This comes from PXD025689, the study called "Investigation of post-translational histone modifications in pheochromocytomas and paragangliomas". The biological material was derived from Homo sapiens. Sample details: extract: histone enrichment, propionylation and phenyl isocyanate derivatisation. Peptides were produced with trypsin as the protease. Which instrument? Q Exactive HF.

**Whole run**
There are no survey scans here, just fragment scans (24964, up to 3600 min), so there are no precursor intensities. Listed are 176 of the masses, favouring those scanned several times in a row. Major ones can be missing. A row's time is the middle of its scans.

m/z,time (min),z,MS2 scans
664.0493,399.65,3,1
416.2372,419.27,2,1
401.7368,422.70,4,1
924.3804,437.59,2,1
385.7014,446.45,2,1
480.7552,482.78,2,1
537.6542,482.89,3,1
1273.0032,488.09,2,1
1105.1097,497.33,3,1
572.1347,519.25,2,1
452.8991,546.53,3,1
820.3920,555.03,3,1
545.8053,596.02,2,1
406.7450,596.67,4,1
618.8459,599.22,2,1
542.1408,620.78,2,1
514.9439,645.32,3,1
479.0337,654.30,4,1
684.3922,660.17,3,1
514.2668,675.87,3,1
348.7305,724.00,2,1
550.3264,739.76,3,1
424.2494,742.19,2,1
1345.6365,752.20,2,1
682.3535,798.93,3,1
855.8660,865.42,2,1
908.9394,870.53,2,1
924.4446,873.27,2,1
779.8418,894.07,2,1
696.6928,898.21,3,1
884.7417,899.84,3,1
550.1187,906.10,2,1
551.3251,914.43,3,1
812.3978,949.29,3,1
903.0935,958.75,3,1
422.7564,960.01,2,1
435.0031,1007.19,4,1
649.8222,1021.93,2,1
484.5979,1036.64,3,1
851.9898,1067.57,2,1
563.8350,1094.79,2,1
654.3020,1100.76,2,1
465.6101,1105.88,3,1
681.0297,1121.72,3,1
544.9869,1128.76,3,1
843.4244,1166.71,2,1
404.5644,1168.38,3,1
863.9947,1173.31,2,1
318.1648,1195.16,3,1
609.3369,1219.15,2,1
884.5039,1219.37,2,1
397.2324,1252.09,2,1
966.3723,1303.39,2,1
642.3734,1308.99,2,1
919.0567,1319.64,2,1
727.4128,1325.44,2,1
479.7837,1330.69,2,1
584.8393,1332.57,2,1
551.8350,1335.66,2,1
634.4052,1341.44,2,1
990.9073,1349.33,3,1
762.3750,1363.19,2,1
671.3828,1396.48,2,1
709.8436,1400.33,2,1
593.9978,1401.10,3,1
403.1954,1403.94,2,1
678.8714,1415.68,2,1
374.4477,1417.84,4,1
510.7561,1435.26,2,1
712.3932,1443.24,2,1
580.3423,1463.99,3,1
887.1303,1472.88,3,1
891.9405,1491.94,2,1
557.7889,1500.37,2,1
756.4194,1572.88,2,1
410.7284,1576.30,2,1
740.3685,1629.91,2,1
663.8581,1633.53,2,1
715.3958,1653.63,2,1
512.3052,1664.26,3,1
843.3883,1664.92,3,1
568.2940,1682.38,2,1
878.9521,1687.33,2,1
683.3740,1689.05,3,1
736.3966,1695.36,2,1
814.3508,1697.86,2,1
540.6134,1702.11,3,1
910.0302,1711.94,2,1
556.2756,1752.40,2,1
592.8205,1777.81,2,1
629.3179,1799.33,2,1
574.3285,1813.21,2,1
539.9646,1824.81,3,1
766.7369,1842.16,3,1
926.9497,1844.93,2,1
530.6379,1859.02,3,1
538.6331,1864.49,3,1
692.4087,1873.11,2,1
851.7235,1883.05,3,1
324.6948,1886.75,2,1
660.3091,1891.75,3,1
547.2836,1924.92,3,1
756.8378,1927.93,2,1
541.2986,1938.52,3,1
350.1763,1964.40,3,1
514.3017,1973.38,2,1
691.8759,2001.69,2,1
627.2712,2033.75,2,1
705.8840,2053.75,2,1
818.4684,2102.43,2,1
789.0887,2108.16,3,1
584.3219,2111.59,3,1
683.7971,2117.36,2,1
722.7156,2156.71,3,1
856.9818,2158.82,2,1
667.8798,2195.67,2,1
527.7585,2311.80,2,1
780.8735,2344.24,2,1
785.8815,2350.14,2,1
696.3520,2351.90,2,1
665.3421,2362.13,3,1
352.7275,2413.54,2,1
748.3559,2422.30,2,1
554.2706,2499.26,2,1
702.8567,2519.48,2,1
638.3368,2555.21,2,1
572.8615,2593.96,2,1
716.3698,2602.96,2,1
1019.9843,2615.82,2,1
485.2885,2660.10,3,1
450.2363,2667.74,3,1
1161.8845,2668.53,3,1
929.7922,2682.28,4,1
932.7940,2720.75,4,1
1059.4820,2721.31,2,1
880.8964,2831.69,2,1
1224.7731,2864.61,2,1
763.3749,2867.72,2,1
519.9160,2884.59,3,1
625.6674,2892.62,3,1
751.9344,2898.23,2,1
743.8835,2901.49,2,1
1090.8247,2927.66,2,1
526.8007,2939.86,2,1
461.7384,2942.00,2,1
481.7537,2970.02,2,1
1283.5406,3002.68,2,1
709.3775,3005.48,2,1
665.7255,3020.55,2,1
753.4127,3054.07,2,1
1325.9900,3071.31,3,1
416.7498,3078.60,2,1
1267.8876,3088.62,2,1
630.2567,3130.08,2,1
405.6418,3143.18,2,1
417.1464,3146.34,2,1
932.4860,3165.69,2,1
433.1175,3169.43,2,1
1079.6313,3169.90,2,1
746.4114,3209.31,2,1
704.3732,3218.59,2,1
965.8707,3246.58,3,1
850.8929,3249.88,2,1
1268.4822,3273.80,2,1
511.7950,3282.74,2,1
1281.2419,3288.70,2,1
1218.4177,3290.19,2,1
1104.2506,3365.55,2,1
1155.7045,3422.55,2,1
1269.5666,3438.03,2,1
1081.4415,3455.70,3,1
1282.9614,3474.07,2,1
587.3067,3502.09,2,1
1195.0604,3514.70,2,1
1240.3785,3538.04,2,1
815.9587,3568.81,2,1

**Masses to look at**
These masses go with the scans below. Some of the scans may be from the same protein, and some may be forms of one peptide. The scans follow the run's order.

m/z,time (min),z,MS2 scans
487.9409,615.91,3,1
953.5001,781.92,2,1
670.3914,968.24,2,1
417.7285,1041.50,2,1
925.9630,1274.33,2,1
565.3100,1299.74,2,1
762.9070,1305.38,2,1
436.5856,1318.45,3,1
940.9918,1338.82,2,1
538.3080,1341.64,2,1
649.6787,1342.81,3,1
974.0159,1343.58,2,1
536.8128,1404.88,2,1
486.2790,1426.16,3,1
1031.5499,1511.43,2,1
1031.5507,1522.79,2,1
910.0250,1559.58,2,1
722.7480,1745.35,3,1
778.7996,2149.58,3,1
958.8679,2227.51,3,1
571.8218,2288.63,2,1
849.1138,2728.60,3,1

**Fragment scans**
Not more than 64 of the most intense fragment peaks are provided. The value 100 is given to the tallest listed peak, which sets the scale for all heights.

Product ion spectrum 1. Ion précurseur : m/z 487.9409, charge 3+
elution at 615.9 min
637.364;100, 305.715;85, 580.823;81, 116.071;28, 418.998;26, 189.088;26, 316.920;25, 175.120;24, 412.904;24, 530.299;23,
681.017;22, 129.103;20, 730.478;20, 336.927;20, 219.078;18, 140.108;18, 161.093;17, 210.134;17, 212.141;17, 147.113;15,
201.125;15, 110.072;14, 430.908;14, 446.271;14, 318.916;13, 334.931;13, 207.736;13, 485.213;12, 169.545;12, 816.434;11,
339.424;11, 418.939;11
Fragment assignments: 175.12 -> y1 | 446.27 -> y4 | 530.30 -> y9^2 | 580.82 -> y10^2 | 637.36 -> y11^2 | 189.09 -> b2 | 161.09 -> a2
Putative peptide: STITSREIQTAVR, probability 85%

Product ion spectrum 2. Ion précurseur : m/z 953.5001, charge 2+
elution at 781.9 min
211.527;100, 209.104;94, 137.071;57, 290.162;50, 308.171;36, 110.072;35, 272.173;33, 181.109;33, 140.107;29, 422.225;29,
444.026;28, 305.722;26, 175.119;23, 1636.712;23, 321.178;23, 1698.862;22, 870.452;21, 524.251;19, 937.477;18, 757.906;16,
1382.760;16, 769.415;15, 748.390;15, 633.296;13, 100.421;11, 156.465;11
Fragment assignments: 321.18 -> y3 | 422.23 -> y4 | 769.42 -> y6 | 870.45 -> y7 | 1382.76 -> y12 | 209.10 -> b2 | 308.17 -> b3 | 524.25 -> b5 | 937.48 -> b9 | 290.16 -> b3-18 | 181.11 -> a2 | 110.07 -> imm(H)
Putative peptide: HAVSEGTK[Propionyl]AVTK[Propionyl]YTSSK, probability 85%
Protein: Histone H2B type 3-B (H2BC26, Q8N257) (or a close relative)

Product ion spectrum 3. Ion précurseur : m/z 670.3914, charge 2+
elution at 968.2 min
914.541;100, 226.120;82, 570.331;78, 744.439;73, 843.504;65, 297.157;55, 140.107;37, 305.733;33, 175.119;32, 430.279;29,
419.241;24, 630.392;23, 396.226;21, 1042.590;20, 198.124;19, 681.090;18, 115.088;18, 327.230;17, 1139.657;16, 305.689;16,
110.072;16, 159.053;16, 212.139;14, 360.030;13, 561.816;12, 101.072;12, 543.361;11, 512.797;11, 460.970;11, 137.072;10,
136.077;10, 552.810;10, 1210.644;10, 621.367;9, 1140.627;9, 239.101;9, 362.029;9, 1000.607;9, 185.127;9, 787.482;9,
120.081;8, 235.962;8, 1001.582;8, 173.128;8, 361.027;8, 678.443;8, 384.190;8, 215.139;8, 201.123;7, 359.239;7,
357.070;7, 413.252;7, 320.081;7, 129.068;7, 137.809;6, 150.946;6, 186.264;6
Fragment assignments: 175.12 -> y1 | 359.24 -> y2 | 430.28 -> y3 | 543.36 -> y4 | 630.39 -> y5 | 744.44 -> y6 | 843.50 -> y7 | 914.54 -> y8 | 1042.59 -> y9 | 1139.66 -> y10 | 570.33 -> y10^2 | 201.12 -> b2 | 413.25 -> y3-17 | 512.80 -> y9-18^2 | 561.82 -> y10-17^2 | 173.13 -> a2 | 185.13 -> internal-IA | 198.12 -> internal-PQ-28 | 226.12 -> internal-PQ | 297.16 -> internal-PQA | 384.19 -> internal-SPQA | 396.23 -> internal-PQAV | 101.07 -> imm(Q)
Putative peptide: LSPQAVNSIAK[Propionyl]R, probability 90%
Protein: Sorcin (SRI, P30626)

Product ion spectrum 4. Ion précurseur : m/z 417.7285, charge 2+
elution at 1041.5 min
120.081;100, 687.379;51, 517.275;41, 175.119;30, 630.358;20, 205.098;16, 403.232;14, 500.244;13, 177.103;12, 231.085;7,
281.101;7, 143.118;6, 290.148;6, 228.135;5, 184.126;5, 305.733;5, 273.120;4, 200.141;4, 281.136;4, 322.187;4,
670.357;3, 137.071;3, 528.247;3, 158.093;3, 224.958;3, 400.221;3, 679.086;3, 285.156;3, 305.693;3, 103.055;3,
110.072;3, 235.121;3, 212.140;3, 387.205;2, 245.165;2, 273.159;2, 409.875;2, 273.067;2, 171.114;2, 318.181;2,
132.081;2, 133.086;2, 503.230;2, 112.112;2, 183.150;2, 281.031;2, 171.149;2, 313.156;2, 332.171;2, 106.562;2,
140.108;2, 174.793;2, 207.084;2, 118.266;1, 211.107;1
Fragment assignments: 175.12 -> y1 | 290.15 -> y2 | 403.23 -> y3 | 517.28 -> y4 | 630.36 -> y5 | 687.38 -> y6 | 205.10 -> b2 | 318.18 -> b3 | 158.09 -> y1-17 | 273.12 -> y2-17 | 500.24 -> y4-17 | 670.36 -> y6-17 | 177.10 -> a2 | 143.12 -> internal-GL-28 | 171.11 -> internal-GL | 200.14 -> internal-LN-28 | 228.14 -> internal-LN | 285.16 -> internal-GLN | 120.08 -> imm(F)
Putative peptide: FGLNIDR, probability 99%
Protein: NADH dehydrogenase [ubiquinone] iron-sulfur protein 5 (NDUFS5, O43920)

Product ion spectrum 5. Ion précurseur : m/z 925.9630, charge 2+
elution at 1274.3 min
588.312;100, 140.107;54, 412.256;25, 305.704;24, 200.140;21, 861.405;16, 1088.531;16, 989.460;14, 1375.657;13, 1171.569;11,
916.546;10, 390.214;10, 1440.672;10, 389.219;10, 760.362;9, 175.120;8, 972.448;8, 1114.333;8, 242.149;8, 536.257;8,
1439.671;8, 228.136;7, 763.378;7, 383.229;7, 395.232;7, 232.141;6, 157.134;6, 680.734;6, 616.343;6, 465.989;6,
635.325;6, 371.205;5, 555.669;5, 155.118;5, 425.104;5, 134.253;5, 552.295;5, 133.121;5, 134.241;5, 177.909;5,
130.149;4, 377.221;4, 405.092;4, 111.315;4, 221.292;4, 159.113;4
Fragment assignments: 175.12 -> y1 | 232.14 -> y2 | 390.21 -> y4 | 588.31 -> y6 | 760.36 -> y8 | 861.41 -> y9 | 989.46 -> y10 | 1088.53 -> y11 | 1439.67 -> y14 | 228.14 -> b2 | 412.26 -> b3 | 616.34 -> b5 | 763.38 -> b6 | 972.45 -> y10-17 | 536.26 -> y11-17^2 | 1171.57 -> y12-64 | 1375.66 -> y14-64 | 395.23 -> b3-17 | 200.14 -> a2 | 242.15 -> internal-K[Propionyl]G | 389.22 -> internal-K[Propionyl]GF | 1440.67 -> y14+i
Putative peptide: NIK[Propionyl]GFM[Oxidation]VQTGDPTGTGR, probability 90%
Protein: Peptidyl-prolyl cis-trans isomerase-like 3 (PPIL3, Q9H2H8)

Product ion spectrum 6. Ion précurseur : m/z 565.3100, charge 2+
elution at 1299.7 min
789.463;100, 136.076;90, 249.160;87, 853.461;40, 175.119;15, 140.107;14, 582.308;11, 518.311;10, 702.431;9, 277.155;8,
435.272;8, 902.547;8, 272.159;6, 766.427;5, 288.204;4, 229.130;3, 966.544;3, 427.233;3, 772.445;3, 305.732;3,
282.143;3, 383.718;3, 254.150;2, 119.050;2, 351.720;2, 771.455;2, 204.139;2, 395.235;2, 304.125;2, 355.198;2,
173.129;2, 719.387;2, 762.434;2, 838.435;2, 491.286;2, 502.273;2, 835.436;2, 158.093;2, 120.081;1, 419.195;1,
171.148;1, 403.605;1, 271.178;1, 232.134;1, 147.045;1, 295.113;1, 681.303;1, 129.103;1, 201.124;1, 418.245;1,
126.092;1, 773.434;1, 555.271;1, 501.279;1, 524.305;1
Fragment assignments: 175.12 -> y1 | 288.20 -> y2 | 435.27 -> y3 | 582.31 -> y4 | 766.43 -> y5 | 383.72 -> y5^2 | 853.46 -> y6 | 427.23 -> y6^2 | 966.54 -> y7 | 277.16 -> b2 | 158.09 -> y1-17 | 271.18 -> y2-17 | 418.25 -> y3-17 | 518.31 -> y4-64 | 702.43 -> y5-64 | 351.72 -> y5-64^2 | 789.46 -> y6-64 | 395.24 -> y6-64^2 | 902.55 -> y7-64 | 249.16 -> a2 | 173.13 -> internal-IS-28 | 201.12 -> internal-IS | 254.15 -> internal-SK[Propionyl]-18 | 272.16 -> internal-SK[Propionyl] | 295.11 -> internal-M[Oxidation]F | 419.20 -> internal-SK[Propionyl]M[Oxidation] | 120.08 -> imm(F) | 136.08 -> imm(Y)
Putative peptide: YISK[Propionyl]M[Oxidation]FLR, probability 90%
Protein: Small nuclear ribonucleoprotein Sm D2 (SNRPD2, P62316)

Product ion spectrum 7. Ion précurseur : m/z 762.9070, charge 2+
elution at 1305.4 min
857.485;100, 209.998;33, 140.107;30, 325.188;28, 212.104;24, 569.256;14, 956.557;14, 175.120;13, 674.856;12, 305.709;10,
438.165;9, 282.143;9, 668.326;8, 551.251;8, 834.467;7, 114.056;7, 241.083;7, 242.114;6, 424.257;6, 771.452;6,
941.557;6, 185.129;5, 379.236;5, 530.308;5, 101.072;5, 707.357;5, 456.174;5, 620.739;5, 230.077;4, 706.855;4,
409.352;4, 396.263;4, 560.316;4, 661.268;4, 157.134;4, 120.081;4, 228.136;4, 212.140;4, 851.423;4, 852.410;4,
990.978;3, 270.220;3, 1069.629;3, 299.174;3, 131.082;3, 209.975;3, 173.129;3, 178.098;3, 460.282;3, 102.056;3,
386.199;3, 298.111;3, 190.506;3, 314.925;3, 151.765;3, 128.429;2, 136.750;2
Fragment assignments: 175.12 -> y1 | 560.32 -> y4 | 857.49 -> y7 | 956.56 -> y8 | 1069.63 -> y9 | 456.17 -> b4 | 569.26 -> b5 | 668.33 -> b6 | 852.41 -> b8 | 438.17 -> b4-18 | 551.25 -> b5-18 | 102.06 -> a1 | 325.19 -> internal-PNL | 424.26 -> internal-PNLV
Putative peptide: EDPNLVPSISNK[Propionyl]R, probability 90%
Protein: Cytochrome c oxidase subunit 5B, mitochondrial (COX5B, P10606)

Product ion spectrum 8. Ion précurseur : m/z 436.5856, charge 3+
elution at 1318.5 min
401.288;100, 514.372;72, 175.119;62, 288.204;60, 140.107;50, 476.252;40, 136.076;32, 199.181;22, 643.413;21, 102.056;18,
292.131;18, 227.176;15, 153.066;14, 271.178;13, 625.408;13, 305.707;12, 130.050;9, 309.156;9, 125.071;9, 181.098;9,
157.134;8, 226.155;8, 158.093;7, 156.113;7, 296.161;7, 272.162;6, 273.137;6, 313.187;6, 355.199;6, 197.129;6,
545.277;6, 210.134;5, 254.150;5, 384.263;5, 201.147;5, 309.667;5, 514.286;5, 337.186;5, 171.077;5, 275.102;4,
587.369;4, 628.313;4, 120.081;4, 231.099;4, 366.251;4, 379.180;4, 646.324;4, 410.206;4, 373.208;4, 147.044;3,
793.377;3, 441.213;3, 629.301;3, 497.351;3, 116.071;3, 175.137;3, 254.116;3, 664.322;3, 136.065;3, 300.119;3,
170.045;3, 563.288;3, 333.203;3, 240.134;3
Fragment assignments: 175.12 -> y1 | 288.20 -> y2 | 401.29 -> y3 | 201.15 -> y3^2 | 514.37 -> y4 | 643.41 -> y5 | 292.13 -> b2 | 476.25 -> b3 | 563.29 -> b4 | 664.32 -> b5 | 793.38 -> b6 | 158.09 -> y1-17 | 271.18 -> y2-17 | 384.26 -> y3-17 | 497.35 -> y4-17 | 625.41 -> y5-18 | 275.10 -> b2-17 | 545.28 -> b4-18 | 273.14 -> b4-18^2 | 646.32 -> b5-18 | 199.18 -> internal-LL-28 | 227.18 -> internal-LL | 231.10 -> internal-TE | 254.15 -> internal-K[Propionyl]S-18 | 272.16 -> internal-K[Propionyl]S | 313.19 -> internal-QK[Propionyl] | 355.20 -> internal-K[Propionyl]ST-18 | 373.21 -> internal-K[Propionyl]ST | 102.06 -> imm(E) | 136.08 -> imm(Y)
Putative peptide: YQK[Propionyl]STELLIR as its M+1 isotope, probability 90%
Protein: Histone H3.3 (H3-3A, P84243) (or a close relative)

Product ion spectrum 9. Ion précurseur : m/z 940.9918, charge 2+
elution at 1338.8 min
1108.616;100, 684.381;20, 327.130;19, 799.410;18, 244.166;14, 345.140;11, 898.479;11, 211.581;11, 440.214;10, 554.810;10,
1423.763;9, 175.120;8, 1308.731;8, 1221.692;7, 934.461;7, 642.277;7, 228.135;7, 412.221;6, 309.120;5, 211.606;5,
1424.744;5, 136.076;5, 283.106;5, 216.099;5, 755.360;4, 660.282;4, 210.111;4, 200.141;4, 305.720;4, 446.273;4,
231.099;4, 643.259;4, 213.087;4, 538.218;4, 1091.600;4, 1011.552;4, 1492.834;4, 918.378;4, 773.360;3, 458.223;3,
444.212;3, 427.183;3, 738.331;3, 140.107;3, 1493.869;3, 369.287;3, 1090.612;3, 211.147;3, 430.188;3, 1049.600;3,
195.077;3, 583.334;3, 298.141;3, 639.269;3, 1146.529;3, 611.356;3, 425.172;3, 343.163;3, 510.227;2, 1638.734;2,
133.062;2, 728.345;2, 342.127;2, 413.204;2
Fragment assignments: 175.12 -> y1 | 446.27 -> y3 | 583.33 -> y4 | 684.38 -> y5 | 799.41 -> y6 | 898.48 -> y7 | 1011.55 -> y8 | 1108.62 -> y9 | 554.81 -> y9^2 | 1221.69 -> y10 | 611.36 -> y10^2 | 1308.73 -> y11 | 1423.76 -> y12 | 231.10 -> b2 | 345.14 -> b3 | 458.22 -> b4 | 660.28 -> b6 | 773.36 -> b7 | 1090.61 -> y9-18 | 1091.60 -> y9-17 | 213.09 -> b2-18 | 327.13 -> b3-18 | 440.21 -> b4-18 | 642.28 -> b6-18 | 643.26 -> b6-17 | 755.36 -> b7-18 | 200.14 -> internal-NL-28 | 216.10 -> internal-TN | 228.14 -> internal-NL | 343.16 -> internal-NLD | 413.20 -> internal-DSLP | 444.21 -> internal-TNLD
Putative peptide: ETNLDSLPLVDTHSK[Propionyl]R, probability 90%
Protein: Vimentin (VIM, P08670)

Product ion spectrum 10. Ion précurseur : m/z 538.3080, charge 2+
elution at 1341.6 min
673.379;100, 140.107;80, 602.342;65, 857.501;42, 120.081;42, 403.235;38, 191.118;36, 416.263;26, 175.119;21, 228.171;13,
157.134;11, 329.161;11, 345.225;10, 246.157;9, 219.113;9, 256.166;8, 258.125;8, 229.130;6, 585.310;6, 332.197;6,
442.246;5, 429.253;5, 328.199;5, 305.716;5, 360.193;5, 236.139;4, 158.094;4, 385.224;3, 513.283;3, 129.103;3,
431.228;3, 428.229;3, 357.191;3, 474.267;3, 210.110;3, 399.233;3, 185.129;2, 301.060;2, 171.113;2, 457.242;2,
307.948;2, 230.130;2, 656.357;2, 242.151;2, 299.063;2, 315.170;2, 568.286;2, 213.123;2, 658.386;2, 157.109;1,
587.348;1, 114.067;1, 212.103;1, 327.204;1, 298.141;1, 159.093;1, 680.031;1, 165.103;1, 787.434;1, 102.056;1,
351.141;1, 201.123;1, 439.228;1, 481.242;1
Fragment assignments: 175.12 -> y1 | 246.16 -> y2 | 345.23 -> y3 | 416.26 -> y4 | 602.34 -> y5 | 673.38 -> y6 | 857.50 -> y7 | 429.25 -> y7^2 | 219.11 -> b2 | 403.24 -> b3 | 474.27 -> b4 | 157.11 -> y1-18 | 158.09 -> y1-17 | 229.13 -> y2-17 | 328.20 -> y3-17 | 399.23 -> y4-17 | 585.31 -> y5-17 | 656.36 -> y6-17 | 385.22 -> b3-18 | 457.24 -> b4-17 | 357.19 -> b6-18^2 | 442.25 -> b8-18^2 | 191.12 -> a2 | 171.11 -> internal-AV | 228.17 -> internal-K[Propionyl]A-28 | 230.13 -> internal-AW-28 | 242.15 -> internal-AVA | 256.17 -> internal-K[Propionyl]A | 258.13 -> internal-AW | 329.16 -> internal-AWA | 332.20 -> internal-FK[Propionyl] | 428.23 -> internal-AWAV | 513.28 -> internal-K[Propionyl]AWA | 120.08 -> imm(F) | 159.09 -> imm(W)
Putative peptide: AFK[Propionyl]AWAVAR, probability 90%
Protein: Albumin (ALB, P02768)

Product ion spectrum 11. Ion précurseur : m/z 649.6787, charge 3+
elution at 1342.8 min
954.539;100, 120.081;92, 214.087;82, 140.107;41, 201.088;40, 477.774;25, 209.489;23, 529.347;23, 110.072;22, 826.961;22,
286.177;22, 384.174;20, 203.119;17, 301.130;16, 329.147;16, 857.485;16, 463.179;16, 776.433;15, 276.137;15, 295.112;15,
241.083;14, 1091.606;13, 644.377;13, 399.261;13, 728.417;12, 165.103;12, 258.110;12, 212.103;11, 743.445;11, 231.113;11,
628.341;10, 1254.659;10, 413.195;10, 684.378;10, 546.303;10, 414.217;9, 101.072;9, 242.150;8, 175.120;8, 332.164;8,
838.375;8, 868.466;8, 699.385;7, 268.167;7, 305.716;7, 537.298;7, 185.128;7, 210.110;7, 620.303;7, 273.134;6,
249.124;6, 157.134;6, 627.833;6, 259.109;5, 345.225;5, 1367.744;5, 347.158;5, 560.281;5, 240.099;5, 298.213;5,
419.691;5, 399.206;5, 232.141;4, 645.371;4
Fragment assignments: 175.12 -> y1 | 232.14 -> y2 | 345.23 -> y3 | 529.35 -> y4 | 644.38 -> y5 | 743.45 -> y6 | 857.49 -> y7 | 954.54 -> y8 | 477.77 -> y8^2 | 1091.61 -> y9 | 546.30 -> y9^2 | 1254.66 -> y10 | 627.83 -> y10^2 | 1367.74 -> y11 | 684.38 -> y11^2 | 776.43 -> y12^2 | 826.96 -> y13^2 | 295.11 -> b2 | 537.30 -> y9-18^2 | 231.11 -> b2-64 | 332.16 -> b3-64 | 628.34 -> p-64^3 | 212.10 -> internal-PN | 268.17 -> internal-TK[Propionyl]-18 | 273.13 -> internal-YH-28 | 286.18 -> internal-TK[Propionyl] | 298.21 -> internal-K[Propionyl]I | 301.13 -> internal-YH | 329.15 -> internal-NVD | 399.26 -> internal-TK[Propionyl]I | 414.22 -> internal-IYH | 110.07 -> imm(H) | 120.08 -> imm(F)
Putative peptide: FM[Oxidation]TK[Propionyl]IYHPNVDK[Propionyl]LGR, probability 90%
Protein: Ubiquitin-conjugating enzyme E2 N (UBE2N, P61088)

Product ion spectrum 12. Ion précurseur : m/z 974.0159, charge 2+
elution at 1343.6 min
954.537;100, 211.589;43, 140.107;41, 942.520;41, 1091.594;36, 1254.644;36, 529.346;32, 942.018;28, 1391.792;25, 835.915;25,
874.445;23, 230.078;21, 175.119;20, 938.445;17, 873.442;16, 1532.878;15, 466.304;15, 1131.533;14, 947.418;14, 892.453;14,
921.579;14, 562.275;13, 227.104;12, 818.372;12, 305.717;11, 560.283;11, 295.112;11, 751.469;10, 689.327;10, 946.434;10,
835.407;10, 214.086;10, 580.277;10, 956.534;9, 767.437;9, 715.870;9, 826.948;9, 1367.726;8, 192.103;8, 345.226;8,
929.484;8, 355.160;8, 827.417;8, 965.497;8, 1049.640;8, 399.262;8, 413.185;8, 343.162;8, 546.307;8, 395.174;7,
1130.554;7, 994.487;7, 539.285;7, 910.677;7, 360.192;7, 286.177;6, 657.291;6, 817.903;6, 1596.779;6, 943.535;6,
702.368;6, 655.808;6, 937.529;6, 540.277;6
The same neutral mass as scan 11, in a different charge state. The peaks in common include that scan's y3, y4, y8, y9, y9^2, y10, y11 and y13^2.
Fragment assignments: 175.12 -> y1 | 345.23 -> y3 | 529.35 -> y4 | 954.54 -> y8 | 1091.59 -> y9 | 546.31 -> y9^2 | 1254.64 -> y10 | 1367.73 -> y11 | 826.95 -> y13^2 | 295.11 -> b2 | 580.28 -> b4 | 767.44 -> y12-18^2 | 562.28 -> b4-18 | 929.48 -> b7-64 | 942.02 -> p-64^2 | 965.50 -> p-17^2 | 399.26 -> internal-TK[Propionyl]I | 942.52 -> p-64^2+i
Putative peptide: FM[Oxidation]TK[Propionyl]IYHPNVDK[Propionyl]LGR, probability 90%
Protein: Ubiquitin-conjugating enzyme E2 N (UBE2N, P61088)

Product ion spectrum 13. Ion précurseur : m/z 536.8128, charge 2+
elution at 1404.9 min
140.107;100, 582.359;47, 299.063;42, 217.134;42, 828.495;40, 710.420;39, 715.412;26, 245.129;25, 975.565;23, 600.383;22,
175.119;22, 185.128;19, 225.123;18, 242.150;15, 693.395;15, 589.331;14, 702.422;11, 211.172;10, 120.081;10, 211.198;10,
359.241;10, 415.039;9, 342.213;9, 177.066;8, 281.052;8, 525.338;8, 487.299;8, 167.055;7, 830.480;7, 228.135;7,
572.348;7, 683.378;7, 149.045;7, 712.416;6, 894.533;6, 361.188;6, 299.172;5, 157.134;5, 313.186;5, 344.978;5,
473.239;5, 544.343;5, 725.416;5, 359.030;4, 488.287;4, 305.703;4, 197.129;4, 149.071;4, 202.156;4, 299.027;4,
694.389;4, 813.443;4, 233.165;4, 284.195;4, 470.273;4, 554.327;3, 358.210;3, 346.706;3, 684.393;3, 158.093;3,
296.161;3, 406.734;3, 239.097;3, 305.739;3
Fragment assignments: 175.12 -> y1 | 359.24 -> y2 | 487.30 -> y3 | 600.38 -> y4 | 715.41 -> y5 | 828.50 -> y6 | 975.57 -> y7 | 488.29 -> y7^2 | 245.13 -> b2 | 358.21 -> b3 | 473.24 -> b4 | 158.09 -> y1-17 | 342.21 -> y2-17 | 470.27 -> y3-17 | 217.13 -> a2 | 120.08 -> imm(F)
Putative peptide: PFLDIQK[Propionyl]R, probability 90%
Protein: NADH dehydrogenase [ubiquinone] iron-sulfur protein 5 (NDUFS5, O43920)

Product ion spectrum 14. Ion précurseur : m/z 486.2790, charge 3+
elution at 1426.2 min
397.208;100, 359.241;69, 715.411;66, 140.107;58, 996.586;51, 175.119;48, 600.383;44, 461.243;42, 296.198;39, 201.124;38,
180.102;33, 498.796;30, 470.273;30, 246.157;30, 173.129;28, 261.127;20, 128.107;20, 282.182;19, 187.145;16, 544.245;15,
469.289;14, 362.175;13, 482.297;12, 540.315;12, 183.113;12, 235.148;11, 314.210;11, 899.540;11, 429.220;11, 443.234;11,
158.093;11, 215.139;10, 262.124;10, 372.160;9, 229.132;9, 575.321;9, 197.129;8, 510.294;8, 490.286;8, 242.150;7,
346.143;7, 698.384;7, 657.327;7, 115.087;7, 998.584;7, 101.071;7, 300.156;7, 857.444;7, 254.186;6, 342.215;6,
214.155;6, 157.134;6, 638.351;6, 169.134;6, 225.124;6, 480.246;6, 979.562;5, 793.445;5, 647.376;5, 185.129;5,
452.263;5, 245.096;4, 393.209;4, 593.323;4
Fragment assignments: 175.12 -> y1 | 246.16 -> y2 | 359.24 -> y3 | 600.38 -> y5 | 715.41 -> y6 | 899.54 -> y7 | 996.59 -> y8 | 498.80 -> y8^2 | 201.12 -> b2 | 314.21 -> b3 | 461.24 -> b4 | 857.44 -> b7 | 158.09 -> y1-17 | 229.13 -> y2-17 | 342.22 -> y3-17 | 469.29 -> y4-18 | 470.27 -> y4-17 | 698.38 -> y6-17 | 979.56 -> y8-17 | 490.29 -> y8-17^2 | 183.11 -> b2-18 | 296.20 -> b3-18 | 443.23 -> b4-18 | 793.45 -> b7-64 | 173.13 -> a2 | 157.13 -> internal-LA-28 | 185.13 -> internal-LA | 187.15 -> internal-TI-28 | 197.13 -> internal-TI-18 | 214.16 -> internal-IQ-28 | 215.14 -> internal-TI | 242.15 -> internal-IQ | 245.10 -> internal-M[Oxidation]P | 254.19 -> internal-PK[Propionyl]-28 | 261.13 -> internal-IM[Oxidation] | 282.18 -> internal-PK[Propionyl] | 300.16 -> internal-K[Propionyl]D | 362.18 -> internal-TIM[Oxidation] | 397.21 -> internal-PK[Propionyl]D | 429.22 -> internal-M[Oxidation]PK[Propionyl] | 510.29 -> internal-PK[Propionyl]DI | 544.25 -> internal-M[Oxidation]PK[Propionyl]D | 638.35 -> internal-PK[Propionyl]DIQ | 101.07 -> imm(Q)
Putative peptide: VTIM[Oxidation]PK[Propionyl]DIQLAR, probability 90%
Protein: Histone H3.3 (H3-3A, P84243) (or a close relative)

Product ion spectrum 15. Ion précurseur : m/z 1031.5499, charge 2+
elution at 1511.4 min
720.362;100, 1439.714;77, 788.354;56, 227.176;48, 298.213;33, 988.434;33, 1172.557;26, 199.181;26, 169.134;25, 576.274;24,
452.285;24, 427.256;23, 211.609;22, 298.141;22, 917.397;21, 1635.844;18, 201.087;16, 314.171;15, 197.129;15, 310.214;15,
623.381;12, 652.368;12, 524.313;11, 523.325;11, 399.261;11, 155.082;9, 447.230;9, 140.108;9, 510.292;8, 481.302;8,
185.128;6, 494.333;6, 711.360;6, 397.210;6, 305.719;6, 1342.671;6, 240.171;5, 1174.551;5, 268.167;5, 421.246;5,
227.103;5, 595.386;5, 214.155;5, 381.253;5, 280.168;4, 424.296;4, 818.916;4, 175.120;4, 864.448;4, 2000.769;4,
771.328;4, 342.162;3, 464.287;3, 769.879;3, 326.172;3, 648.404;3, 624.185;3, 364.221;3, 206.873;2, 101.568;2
Fragment assignments: 175.12 -> y1 | 447.23 -> y4 | 576.27 -> y5 | 788.35 -> y7 | 917.40 -> y8 | 988.43 -> y9 | 1172.56 -> y10 | 1342.67 -> y12 | 1439.71 -> y13 | 720.36 -> y13^2 | 1635.84 -> y15 | 227.18 -> b2 | 298.21 -> b3 | 427.26 -> b4 | 524.31 -> b5 | 623.38 -> b6 | 771.33 -> y7-17 | 711.36 -> y13-18^2 | 199.18 -> a2 | 399.26 -> a4 | 595.39 -> a6 | 155.08 -> internal-PG | 169.13 -> internal-PV-28 | 185.13 -> internal-LA | 197.13 -> internal-PV | 201.09 -> internal-AE | 227.10 -> internal-EP | 268.17 -> internal-PGI | 298.14 -> internal-AEP | 314.17 -> internal-LAE | 326.17 -> internal-EPV | 397.21 -> internal-AEPV | 452.29 -> internal-PGIK[Propionyl] | 464.29 -> internal-PVPGI | 523.33 -> internal-PGIK[Propionyl]A | 652.37 -> internal-PGIK[Propionyl]AE
Putative peptide: LLAEPVPGIK[Propionyl]AEPDESNAR, probability 90%
Protein: Ubiquitin-conjugating enzyme E2 N (UBE2N, P61088) (or a close relative)

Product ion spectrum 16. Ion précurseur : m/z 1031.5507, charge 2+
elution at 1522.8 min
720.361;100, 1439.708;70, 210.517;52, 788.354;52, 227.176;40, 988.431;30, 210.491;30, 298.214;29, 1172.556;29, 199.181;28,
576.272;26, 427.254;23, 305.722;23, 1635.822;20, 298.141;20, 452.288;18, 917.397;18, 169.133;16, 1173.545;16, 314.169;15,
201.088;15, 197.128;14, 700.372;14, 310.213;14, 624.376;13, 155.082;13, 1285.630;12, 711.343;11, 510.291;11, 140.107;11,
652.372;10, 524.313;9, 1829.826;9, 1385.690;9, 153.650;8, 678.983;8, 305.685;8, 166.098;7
The same precursor as scan 15, but 11 min later. The peaks in common include that scan's y5, y7, y8, y9, y10, y13, y13^2 and y15.
Fragment assignments: 576.27 -> y5 | 788.35 -> y7 | 917.40 -> y8 | 988.43 -> y9 | 1172.56 -> y10 | 1285.63 -> y11 | 1439.71 -> y13 | 720.36 -> y13^2 | 1635.82 -> y15 | 227.18 -> b2 | 298.21 -> b3 | 427.25 -> b4 | 524.31 -> b5 | 711.34 -> y13-18^2 | 199.18 -> a2 | 155.08 -> internal-PG | 169.13 -> internal-PV-28 | 197.13 -> internal-PV | 201.09 -> internal-AE | 298.14 -> internal-AEP | 314.17 -> internal-LAE | 452.29 -> internal-PGIK[Propionyl]
Putative peptide: LLAEPVPGIK[Propionyl]AEPDESNAR, probability 90%
Protein: Ubiquitin-conjugating enzyme E2 N (UBE2N, P61088) (or a close relative)

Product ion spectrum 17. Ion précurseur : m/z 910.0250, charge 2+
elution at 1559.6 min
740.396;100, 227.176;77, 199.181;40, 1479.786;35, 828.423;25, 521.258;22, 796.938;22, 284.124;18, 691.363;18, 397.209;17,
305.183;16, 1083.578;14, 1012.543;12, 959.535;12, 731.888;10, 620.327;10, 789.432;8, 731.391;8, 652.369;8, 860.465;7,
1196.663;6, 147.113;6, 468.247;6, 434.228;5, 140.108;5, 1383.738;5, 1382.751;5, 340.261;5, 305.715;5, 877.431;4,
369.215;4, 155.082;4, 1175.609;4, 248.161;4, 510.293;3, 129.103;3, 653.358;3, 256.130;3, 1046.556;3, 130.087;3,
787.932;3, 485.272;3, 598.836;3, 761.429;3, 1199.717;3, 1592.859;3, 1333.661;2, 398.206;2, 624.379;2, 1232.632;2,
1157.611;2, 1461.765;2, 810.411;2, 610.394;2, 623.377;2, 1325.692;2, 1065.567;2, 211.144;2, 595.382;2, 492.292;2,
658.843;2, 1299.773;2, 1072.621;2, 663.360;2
Fragment assignments: 147.11 -> y1 | 248.16 -> y2 | 305.18 -> y3 | 434.23 -> y4 | 521.26 -> y5 | 620.33 -> y6 | 691.36 -> y7 | 828.42 -> y8 | 1012.54 -> y9 | 1083.58 -> y10 | 1196.66 -> y11 | 598.84 -> y11^2 | 663.36 -> y12^2 | 1479.79 -> y14 | 740.40 -> y14^2 | 1592.86 -> y15 | 796.94 -> y15^2 | 227.18 -> b2 | 340.26 -> b3 | 623.38 -> b6 | 1199.72 -> b11 | 129.10 -> y1-18 | 130.09 -> y1-17 | 810.41 -> y8-18 | 1065.57 -> y10-18 | 1461.77 -> y14-18 | 731.39 -> y14-18^2 | 731.89 -> y14-17^2 | 787.93 -> y15-18^2 | 199.18 -> a2 | 595.38 -> a6 | 155.08 -> internal-PG | 211.14 -> internal-LP | 284.12 -> internal-PGE | 397.21 -> internal-LPGE | 468.25 -> internal-PGELA | 492.29 -> internal-K[Propionyl]HAV | 652.37 -> internal-PGELAK[Propionyl]
Putative peptide: LLLPGELAK[Propionyl]HAVSEGTK, probability 90%
Protein: Histone H2B type 3-B (H2BC26, Q8N257) (or a close relative)

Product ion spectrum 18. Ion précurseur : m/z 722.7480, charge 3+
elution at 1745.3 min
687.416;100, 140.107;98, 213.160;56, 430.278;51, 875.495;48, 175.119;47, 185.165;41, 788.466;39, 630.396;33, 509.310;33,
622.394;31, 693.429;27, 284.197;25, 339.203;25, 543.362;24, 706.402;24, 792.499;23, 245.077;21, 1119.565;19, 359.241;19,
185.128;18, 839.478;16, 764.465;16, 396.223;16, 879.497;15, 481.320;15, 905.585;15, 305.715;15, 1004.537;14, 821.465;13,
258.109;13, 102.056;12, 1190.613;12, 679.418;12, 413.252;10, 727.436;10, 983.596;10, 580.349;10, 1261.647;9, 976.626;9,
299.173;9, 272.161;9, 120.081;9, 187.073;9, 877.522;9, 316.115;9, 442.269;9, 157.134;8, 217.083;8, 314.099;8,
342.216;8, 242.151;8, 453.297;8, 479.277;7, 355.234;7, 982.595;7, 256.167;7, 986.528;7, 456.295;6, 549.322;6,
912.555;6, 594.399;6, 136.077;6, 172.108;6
Fragment assignments: 175.12 -> y1 | 359.24 -> y2 | 430.28 -> y3 | 543.36 -> y4 | 630.40 -> y5 | 687.42 -> y6 | 788.47 -> y7 | 875.50 -> y8 | 1004.54 -> y9 | 1119.57 -> y10 | 1190.61 -> y11 | 1261.65 -> y12 | 213.16 -> b2 | 284.20 -> b3 | 622.39 -> b6 | 679.42 -> b7 | 792.50 -> b8 | 905.59 -> b9 | 453.30 -> b9^2 | 976.63 -> b10 | 342.22 -> y2-17 | 413.25 -> y3-17 | 986.53 -> y9-18 | 185.17 -> a2 | 594.40 -> a6 | 157.13 -> internal-LA-28 | 185.13 -> internal-LA | 187.07 -> internal-AD | 217.08 -> internal-ES | 242.15 -> internal-GK[Propionyl] | 245.08 -> internal-DE | 256.17 -> internal-AK[Propionyl] | 258.11 -> internal-AAD | 272.16 -> internal-SIA | 299.17 -> internal-GK[Propionyl]G | 316.12 -> internal-ADE | 339.20 -> internal-PGK[Propionyl] | 355.23 -> internal-K[Propionyl]GI | 396.22 -> internal-PGK[Propionyl]G | 509.31 -> internal-PGK[Propionyl]GI | 102.06 -> imm(E)
Putative peptide: IVAPGK[Propionyl]GILAADESTGSIAK[Propionyl]R, probability 90%
Protein: Fructose-bisphosphate aldolase A (ALDOA, P04075)

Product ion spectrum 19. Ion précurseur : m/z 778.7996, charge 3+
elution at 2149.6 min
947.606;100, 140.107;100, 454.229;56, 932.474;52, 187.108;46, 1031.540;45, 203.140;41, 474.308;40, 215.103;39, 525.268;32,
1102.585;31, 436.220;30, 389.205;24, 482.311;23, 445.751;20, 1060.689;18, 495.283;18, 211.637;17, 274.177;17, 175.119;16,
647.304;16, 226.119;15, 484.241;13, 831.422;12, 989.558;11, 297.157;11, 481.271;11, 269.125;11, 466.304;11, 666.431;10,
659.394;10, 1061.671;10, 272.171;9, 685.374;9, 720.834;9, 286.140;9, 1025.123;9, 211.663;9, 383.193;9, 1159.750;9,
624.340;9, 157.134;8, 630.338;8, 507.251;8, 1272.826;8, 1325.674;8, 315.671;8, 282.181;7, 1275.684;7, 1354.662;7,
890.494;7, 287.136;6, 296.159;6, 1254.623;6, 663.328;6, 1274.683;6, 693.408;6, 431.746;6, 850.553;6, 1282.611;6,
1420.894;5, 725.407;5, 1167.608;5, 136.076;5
Fragment assignments: 175.12 -> y1 | 272.17 -> y2 | 482.31 -> y4 | 666.43 -> y5 | 850.55 -> y6 | 947.61 -> y7 | 474.31 -> y7^2 | 1060.69 -> y8 | 1159.75 -> y9 | 1025.12 -> y17^2 | 215.10 -> b2 | 286.14 -> b3 | 383.19 -> b4 | 1274.68 -> b12 | 187.11 -> a2 | 297.16 -> internal-APQ | 466.30 -> internal-PK[Propionyl]K[Propionyl] | 630.34 -> internal-PQAPVH | 693.41 -> internal-PVHFLV | 1275.68 -> b12+i
Putative peptide: DVAPQAPVHFLVIPK[Propionyl]K[Propionyl]PIPR, probability 90%
Protein: Adenosine 5'-monophosphoramidase HINT2 (HINT2, Q9BX68)

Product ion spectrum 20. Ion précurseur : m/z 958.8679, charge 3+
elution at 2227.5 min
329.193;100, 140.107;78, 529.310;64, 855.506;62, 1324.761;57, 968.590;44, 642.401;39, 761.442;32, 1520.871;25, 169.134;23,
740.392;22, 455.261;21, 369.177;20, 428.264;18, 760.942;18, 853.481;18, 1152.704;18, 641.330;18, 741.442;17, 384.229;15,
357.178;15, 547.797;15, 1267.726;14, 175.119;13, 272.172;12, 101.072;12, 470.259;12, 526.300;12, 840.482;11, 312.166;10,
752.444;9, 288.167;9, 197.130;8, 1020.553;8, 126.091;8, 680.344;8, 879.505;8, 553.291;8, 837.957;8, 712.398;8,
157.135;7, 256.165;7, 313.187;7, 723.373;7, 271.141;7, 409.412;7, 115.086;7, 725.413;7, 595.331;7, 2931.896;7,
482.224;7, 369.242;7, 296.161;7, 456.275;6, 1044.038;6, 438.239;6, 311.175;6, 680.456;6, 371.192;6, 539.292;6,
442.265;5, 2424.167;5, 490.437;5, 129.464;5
Fragment assignments: 175.12 -> y1 | 272.17 -> y2 | 329.19 -> y3 | 428.26 -> y4 | 529.31 -> y5 | 642.40 -> y6 | 855.51 -> y8 | 968.59 -> y9 | 1152.70 -> y10 | 1267.73 -> y11 | 1324.76 -> y12 | 1520.87 -> y14 | 760.94 -> y14^2 | 271.14 -> b3 | 455.26 -> b4 | 526.30 -> b5 | 641.33 -> b6 | 740.39 -> b7 | 853.48 -> b8 | 312.17 -> y3-17 | 313.19 -> y6-17^2 | 837.96 -> y16-17^2 | 438.24 -> b4-17 | 723.37 -> b7-17 | 547.80 -> b11-18^2 | 115.09 -> a2 | 712.40 -> a7 | 169.13 -> internal-PV-28 | 197.13 -> internal-PV | 256.17 -> internal-K[Propionyl]A | 357.18 -> internal-GDK[Propionyl] | 369.18 -> internal-PVGD | 371.19 -> internal-K[Propionyl]AD | 470.26 -> internal-K[Propionyl]ADV | 101.07 -> imm(Q) | 761.44 -> y14^2+i
Putative peptide: AAQK[Propionyl]ADVLTTGAGNPVGDK[Propionyl]LNVITVGPR, probability 90%
Protein: Catalase (CAT, P04040)

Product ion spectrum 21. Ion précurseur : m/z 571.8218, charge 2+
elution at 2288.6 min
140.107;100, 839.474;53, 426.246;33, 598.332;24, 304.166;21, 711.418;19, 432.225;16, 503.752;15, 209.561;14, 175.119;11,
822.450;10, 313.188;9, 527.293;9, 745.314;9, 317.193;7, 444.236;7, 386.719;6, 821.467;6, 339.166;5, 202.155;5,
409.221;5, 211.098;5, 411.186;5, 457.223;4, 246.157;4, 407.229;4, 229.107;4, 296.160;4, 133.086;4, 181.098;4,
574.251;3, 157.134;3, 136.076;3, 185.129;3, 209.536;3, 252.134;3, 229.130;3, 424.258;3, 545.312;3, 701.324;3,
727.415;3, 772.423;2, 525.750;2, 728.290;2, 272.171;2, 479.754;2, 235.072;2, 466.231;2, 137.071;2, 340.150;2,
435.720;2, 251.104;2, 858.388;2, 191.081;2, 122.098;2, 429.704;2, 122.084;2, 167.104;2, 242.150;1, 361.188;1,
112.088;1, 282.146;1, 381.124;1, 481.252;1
Fragment assignments: 175.12 -> y1 | 304.17 -> y2 | 432.23 -> y3 | 545.31 -> y4 | 479.75 -> y7^2 | 185.13 -> b1 | 313.19 -> b2 | 598.33 -> b4 | 711.42 -> b5 | 839.47 -> b6 | 527.29 -> y4-18 | 296.16 -> b2-17 | 821.47 -> b6-18 | 822.45 -> b6-17 | 157.13 -> a1 | 112.09 -> imm(R-17)
Putative peptide: [Propionyl]-KQRELQER, probability 55% / K[Propionyl]QRELQER, probability 35%
The doubt is over which residue is modified.
Protein: Nuclear receptor corepressor 2 (NCOR2, Q9Y618)

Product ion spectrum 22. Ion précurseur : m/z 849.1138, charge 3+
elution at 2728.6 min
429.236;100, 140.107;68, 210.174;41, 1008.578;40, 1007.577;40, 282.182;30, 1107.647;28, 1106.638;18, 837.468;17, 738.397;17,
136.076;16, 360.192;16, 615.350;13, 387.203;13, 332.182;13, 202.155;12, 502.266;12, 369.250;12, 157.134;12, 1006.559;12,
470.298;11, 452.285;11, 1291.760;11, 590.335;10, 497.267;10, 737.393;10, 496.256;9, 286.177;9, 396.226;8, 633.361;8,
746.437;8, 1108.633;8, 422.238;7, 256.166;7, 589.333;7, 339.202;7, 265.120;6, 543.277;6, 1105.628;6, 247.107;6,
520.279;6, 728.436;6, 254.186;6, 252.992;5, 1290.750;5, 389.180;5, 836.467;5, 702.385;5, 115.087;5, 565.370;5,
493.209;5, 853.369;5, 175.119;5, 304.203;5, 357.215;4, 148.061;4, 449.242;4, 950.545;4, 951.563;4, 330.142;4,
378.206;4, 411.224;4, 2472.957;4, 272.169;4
Fragment assignments: 148.06 -> y1 | 332.18 -> y2 | 429.24 -> y3 | 543.28 -> y4 | 265.12 -> b2 | 378.21 -> b3 | 449.24 -> b4 | 520.28 -> b5 | 633.36 -> b6 | 746.44 -> b7 | 411.22 -> y3-18 | 247.11 -> b2-18 | 360.19 -> b3-18 | 502.27 -> b5-18 | 615.35 -> b6-18 | 728.44 -> b7-18 | 256.17 -> internal-IAA | 286.18 -> internal-TIA | 357.22 -> internal-TIAA | 369.25 -> internal-IAAL | 396.23 -> internal-NPK[Propionyl] | 136.08 -> imm(Y)
Putative peptide: YTIAALLSPYSYSTTAVVTNPK[Propionyl]E, probability 40%
Protein: Transthyretin (TTR, P02766), if the peptide is right

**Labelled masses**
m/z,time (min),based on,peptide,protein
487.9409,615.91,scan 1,STITSREIQTAVR,-
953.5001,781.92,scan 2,HAVSEGTK[Propionyl]AVTK[Propionyl]YTSSK,H2BC26 (or a close relative)
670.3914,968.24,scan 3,LSPQAVNSIAK[Propionyl]R,SRI
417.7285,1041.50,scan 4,FGLNIDR,NDUFS5
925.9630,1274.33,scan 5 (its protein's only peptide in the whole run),NIK[Propionyl]GFM[Oxidation]VQTGDPTGTGR,PPIL3 (rests on one peptide)
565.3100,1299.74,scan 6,YISK[Propionyl]M[Oxidation]FLR,SNRPD2
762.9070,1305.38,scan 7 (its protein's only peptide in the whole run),EDPNLVPSISNK[Propionyl]R,COX5B (rests on one peptide)
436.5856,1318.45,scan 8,YQK[Propionyl]STELLIR as its M+1 isotope,H3-3A (or a close relative)
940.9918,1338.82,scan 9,ETNLDSLPLVDTHSK[Propionyl]R,VIM
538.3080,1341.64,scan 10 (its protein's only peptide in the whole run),AFK[Propionyl]AWAVAR,ALB (rests on one peptide)
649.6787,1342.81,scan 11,FM[Oxidation]TK[Propionyl]IYHPNVDK[Propionyl]LGR,UBE2N
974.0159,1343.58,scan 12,FM[Oxidation]TK[Propionyl]IYHPNVDK[Propionyl]LGR,UBE2N
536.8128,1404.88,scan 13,PFLDIQK[Propionyl]R,NDUFS5
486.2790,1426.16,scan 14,VTIM[Oxidation]PK[Propionyl]DIQLAR,H3-3A (or a close relative)
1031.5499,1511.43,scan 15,LLAEPVPGIK[Propionyl]AEPDESNAR,UBE2N (or a close relative)
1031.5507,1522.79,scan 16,LLAEPVPGIK[Propionyl]AEPDESNAR,UBE2N (or a close relative)
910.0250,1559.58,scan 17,LLLPGELAK[Propionyl]HAVSEGTK,H2BC26 (or a close relative)
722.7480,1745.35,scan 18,IVAPGK[Propionyl]GILAADESTGSIAK[Propionyl]R,ALDOA
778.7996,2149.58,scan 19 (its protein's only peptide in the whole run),DVAPQAPVHFLVIPK[Propionyl]K[Propionyl]PIPR,HINT2 (rests on one peptide)
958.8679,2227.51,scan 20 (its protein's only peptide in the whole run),AAQK[Propionyl]ADVLTTGAGNPVGDK[Propionyl]LNVITVGPR,CAT (rests on one peptide)
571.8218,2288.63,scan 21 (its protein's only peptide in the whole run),[Propionyl]-KQRELQER (site uncertain),NCOR2 (rests on one peptide)
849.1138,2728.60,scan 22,YTIAALLSPYSYSTTAVVTNPK[Propionyl]E (only a guess),"TTR, if the peptide is right"

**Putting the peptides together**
- Scans 2 and 17: 2 peptides of Histone H2B type 3-B (H2BC26, Q8N257). These scans cover residues 101-126 of its 126 residues. Each could also come from a close relative.
- Scans 4 and 13: 2 peptides of NADH dehydrogenase [ubiquinone] iron-sulfur protein 5 (NDUFS5, O43920). These scans cover residues 2-16 of its 106 residues.
- Scans 8 and 14: 2 peptides of Histone H3.3 (H3-3A, P84243). These scans cover residues 55-64 and 118-129 of its 136 residues. Each could also come from a close relative.
- Scans 11, 12, 15 and 16: 2 peptides of Ubiquitin-conjugating enzyme E2 N (UBE2N, P61088). These scans cover residues 15-33 and 71-85 of its 152 residues. 1 of the peptides could also come from a close relative.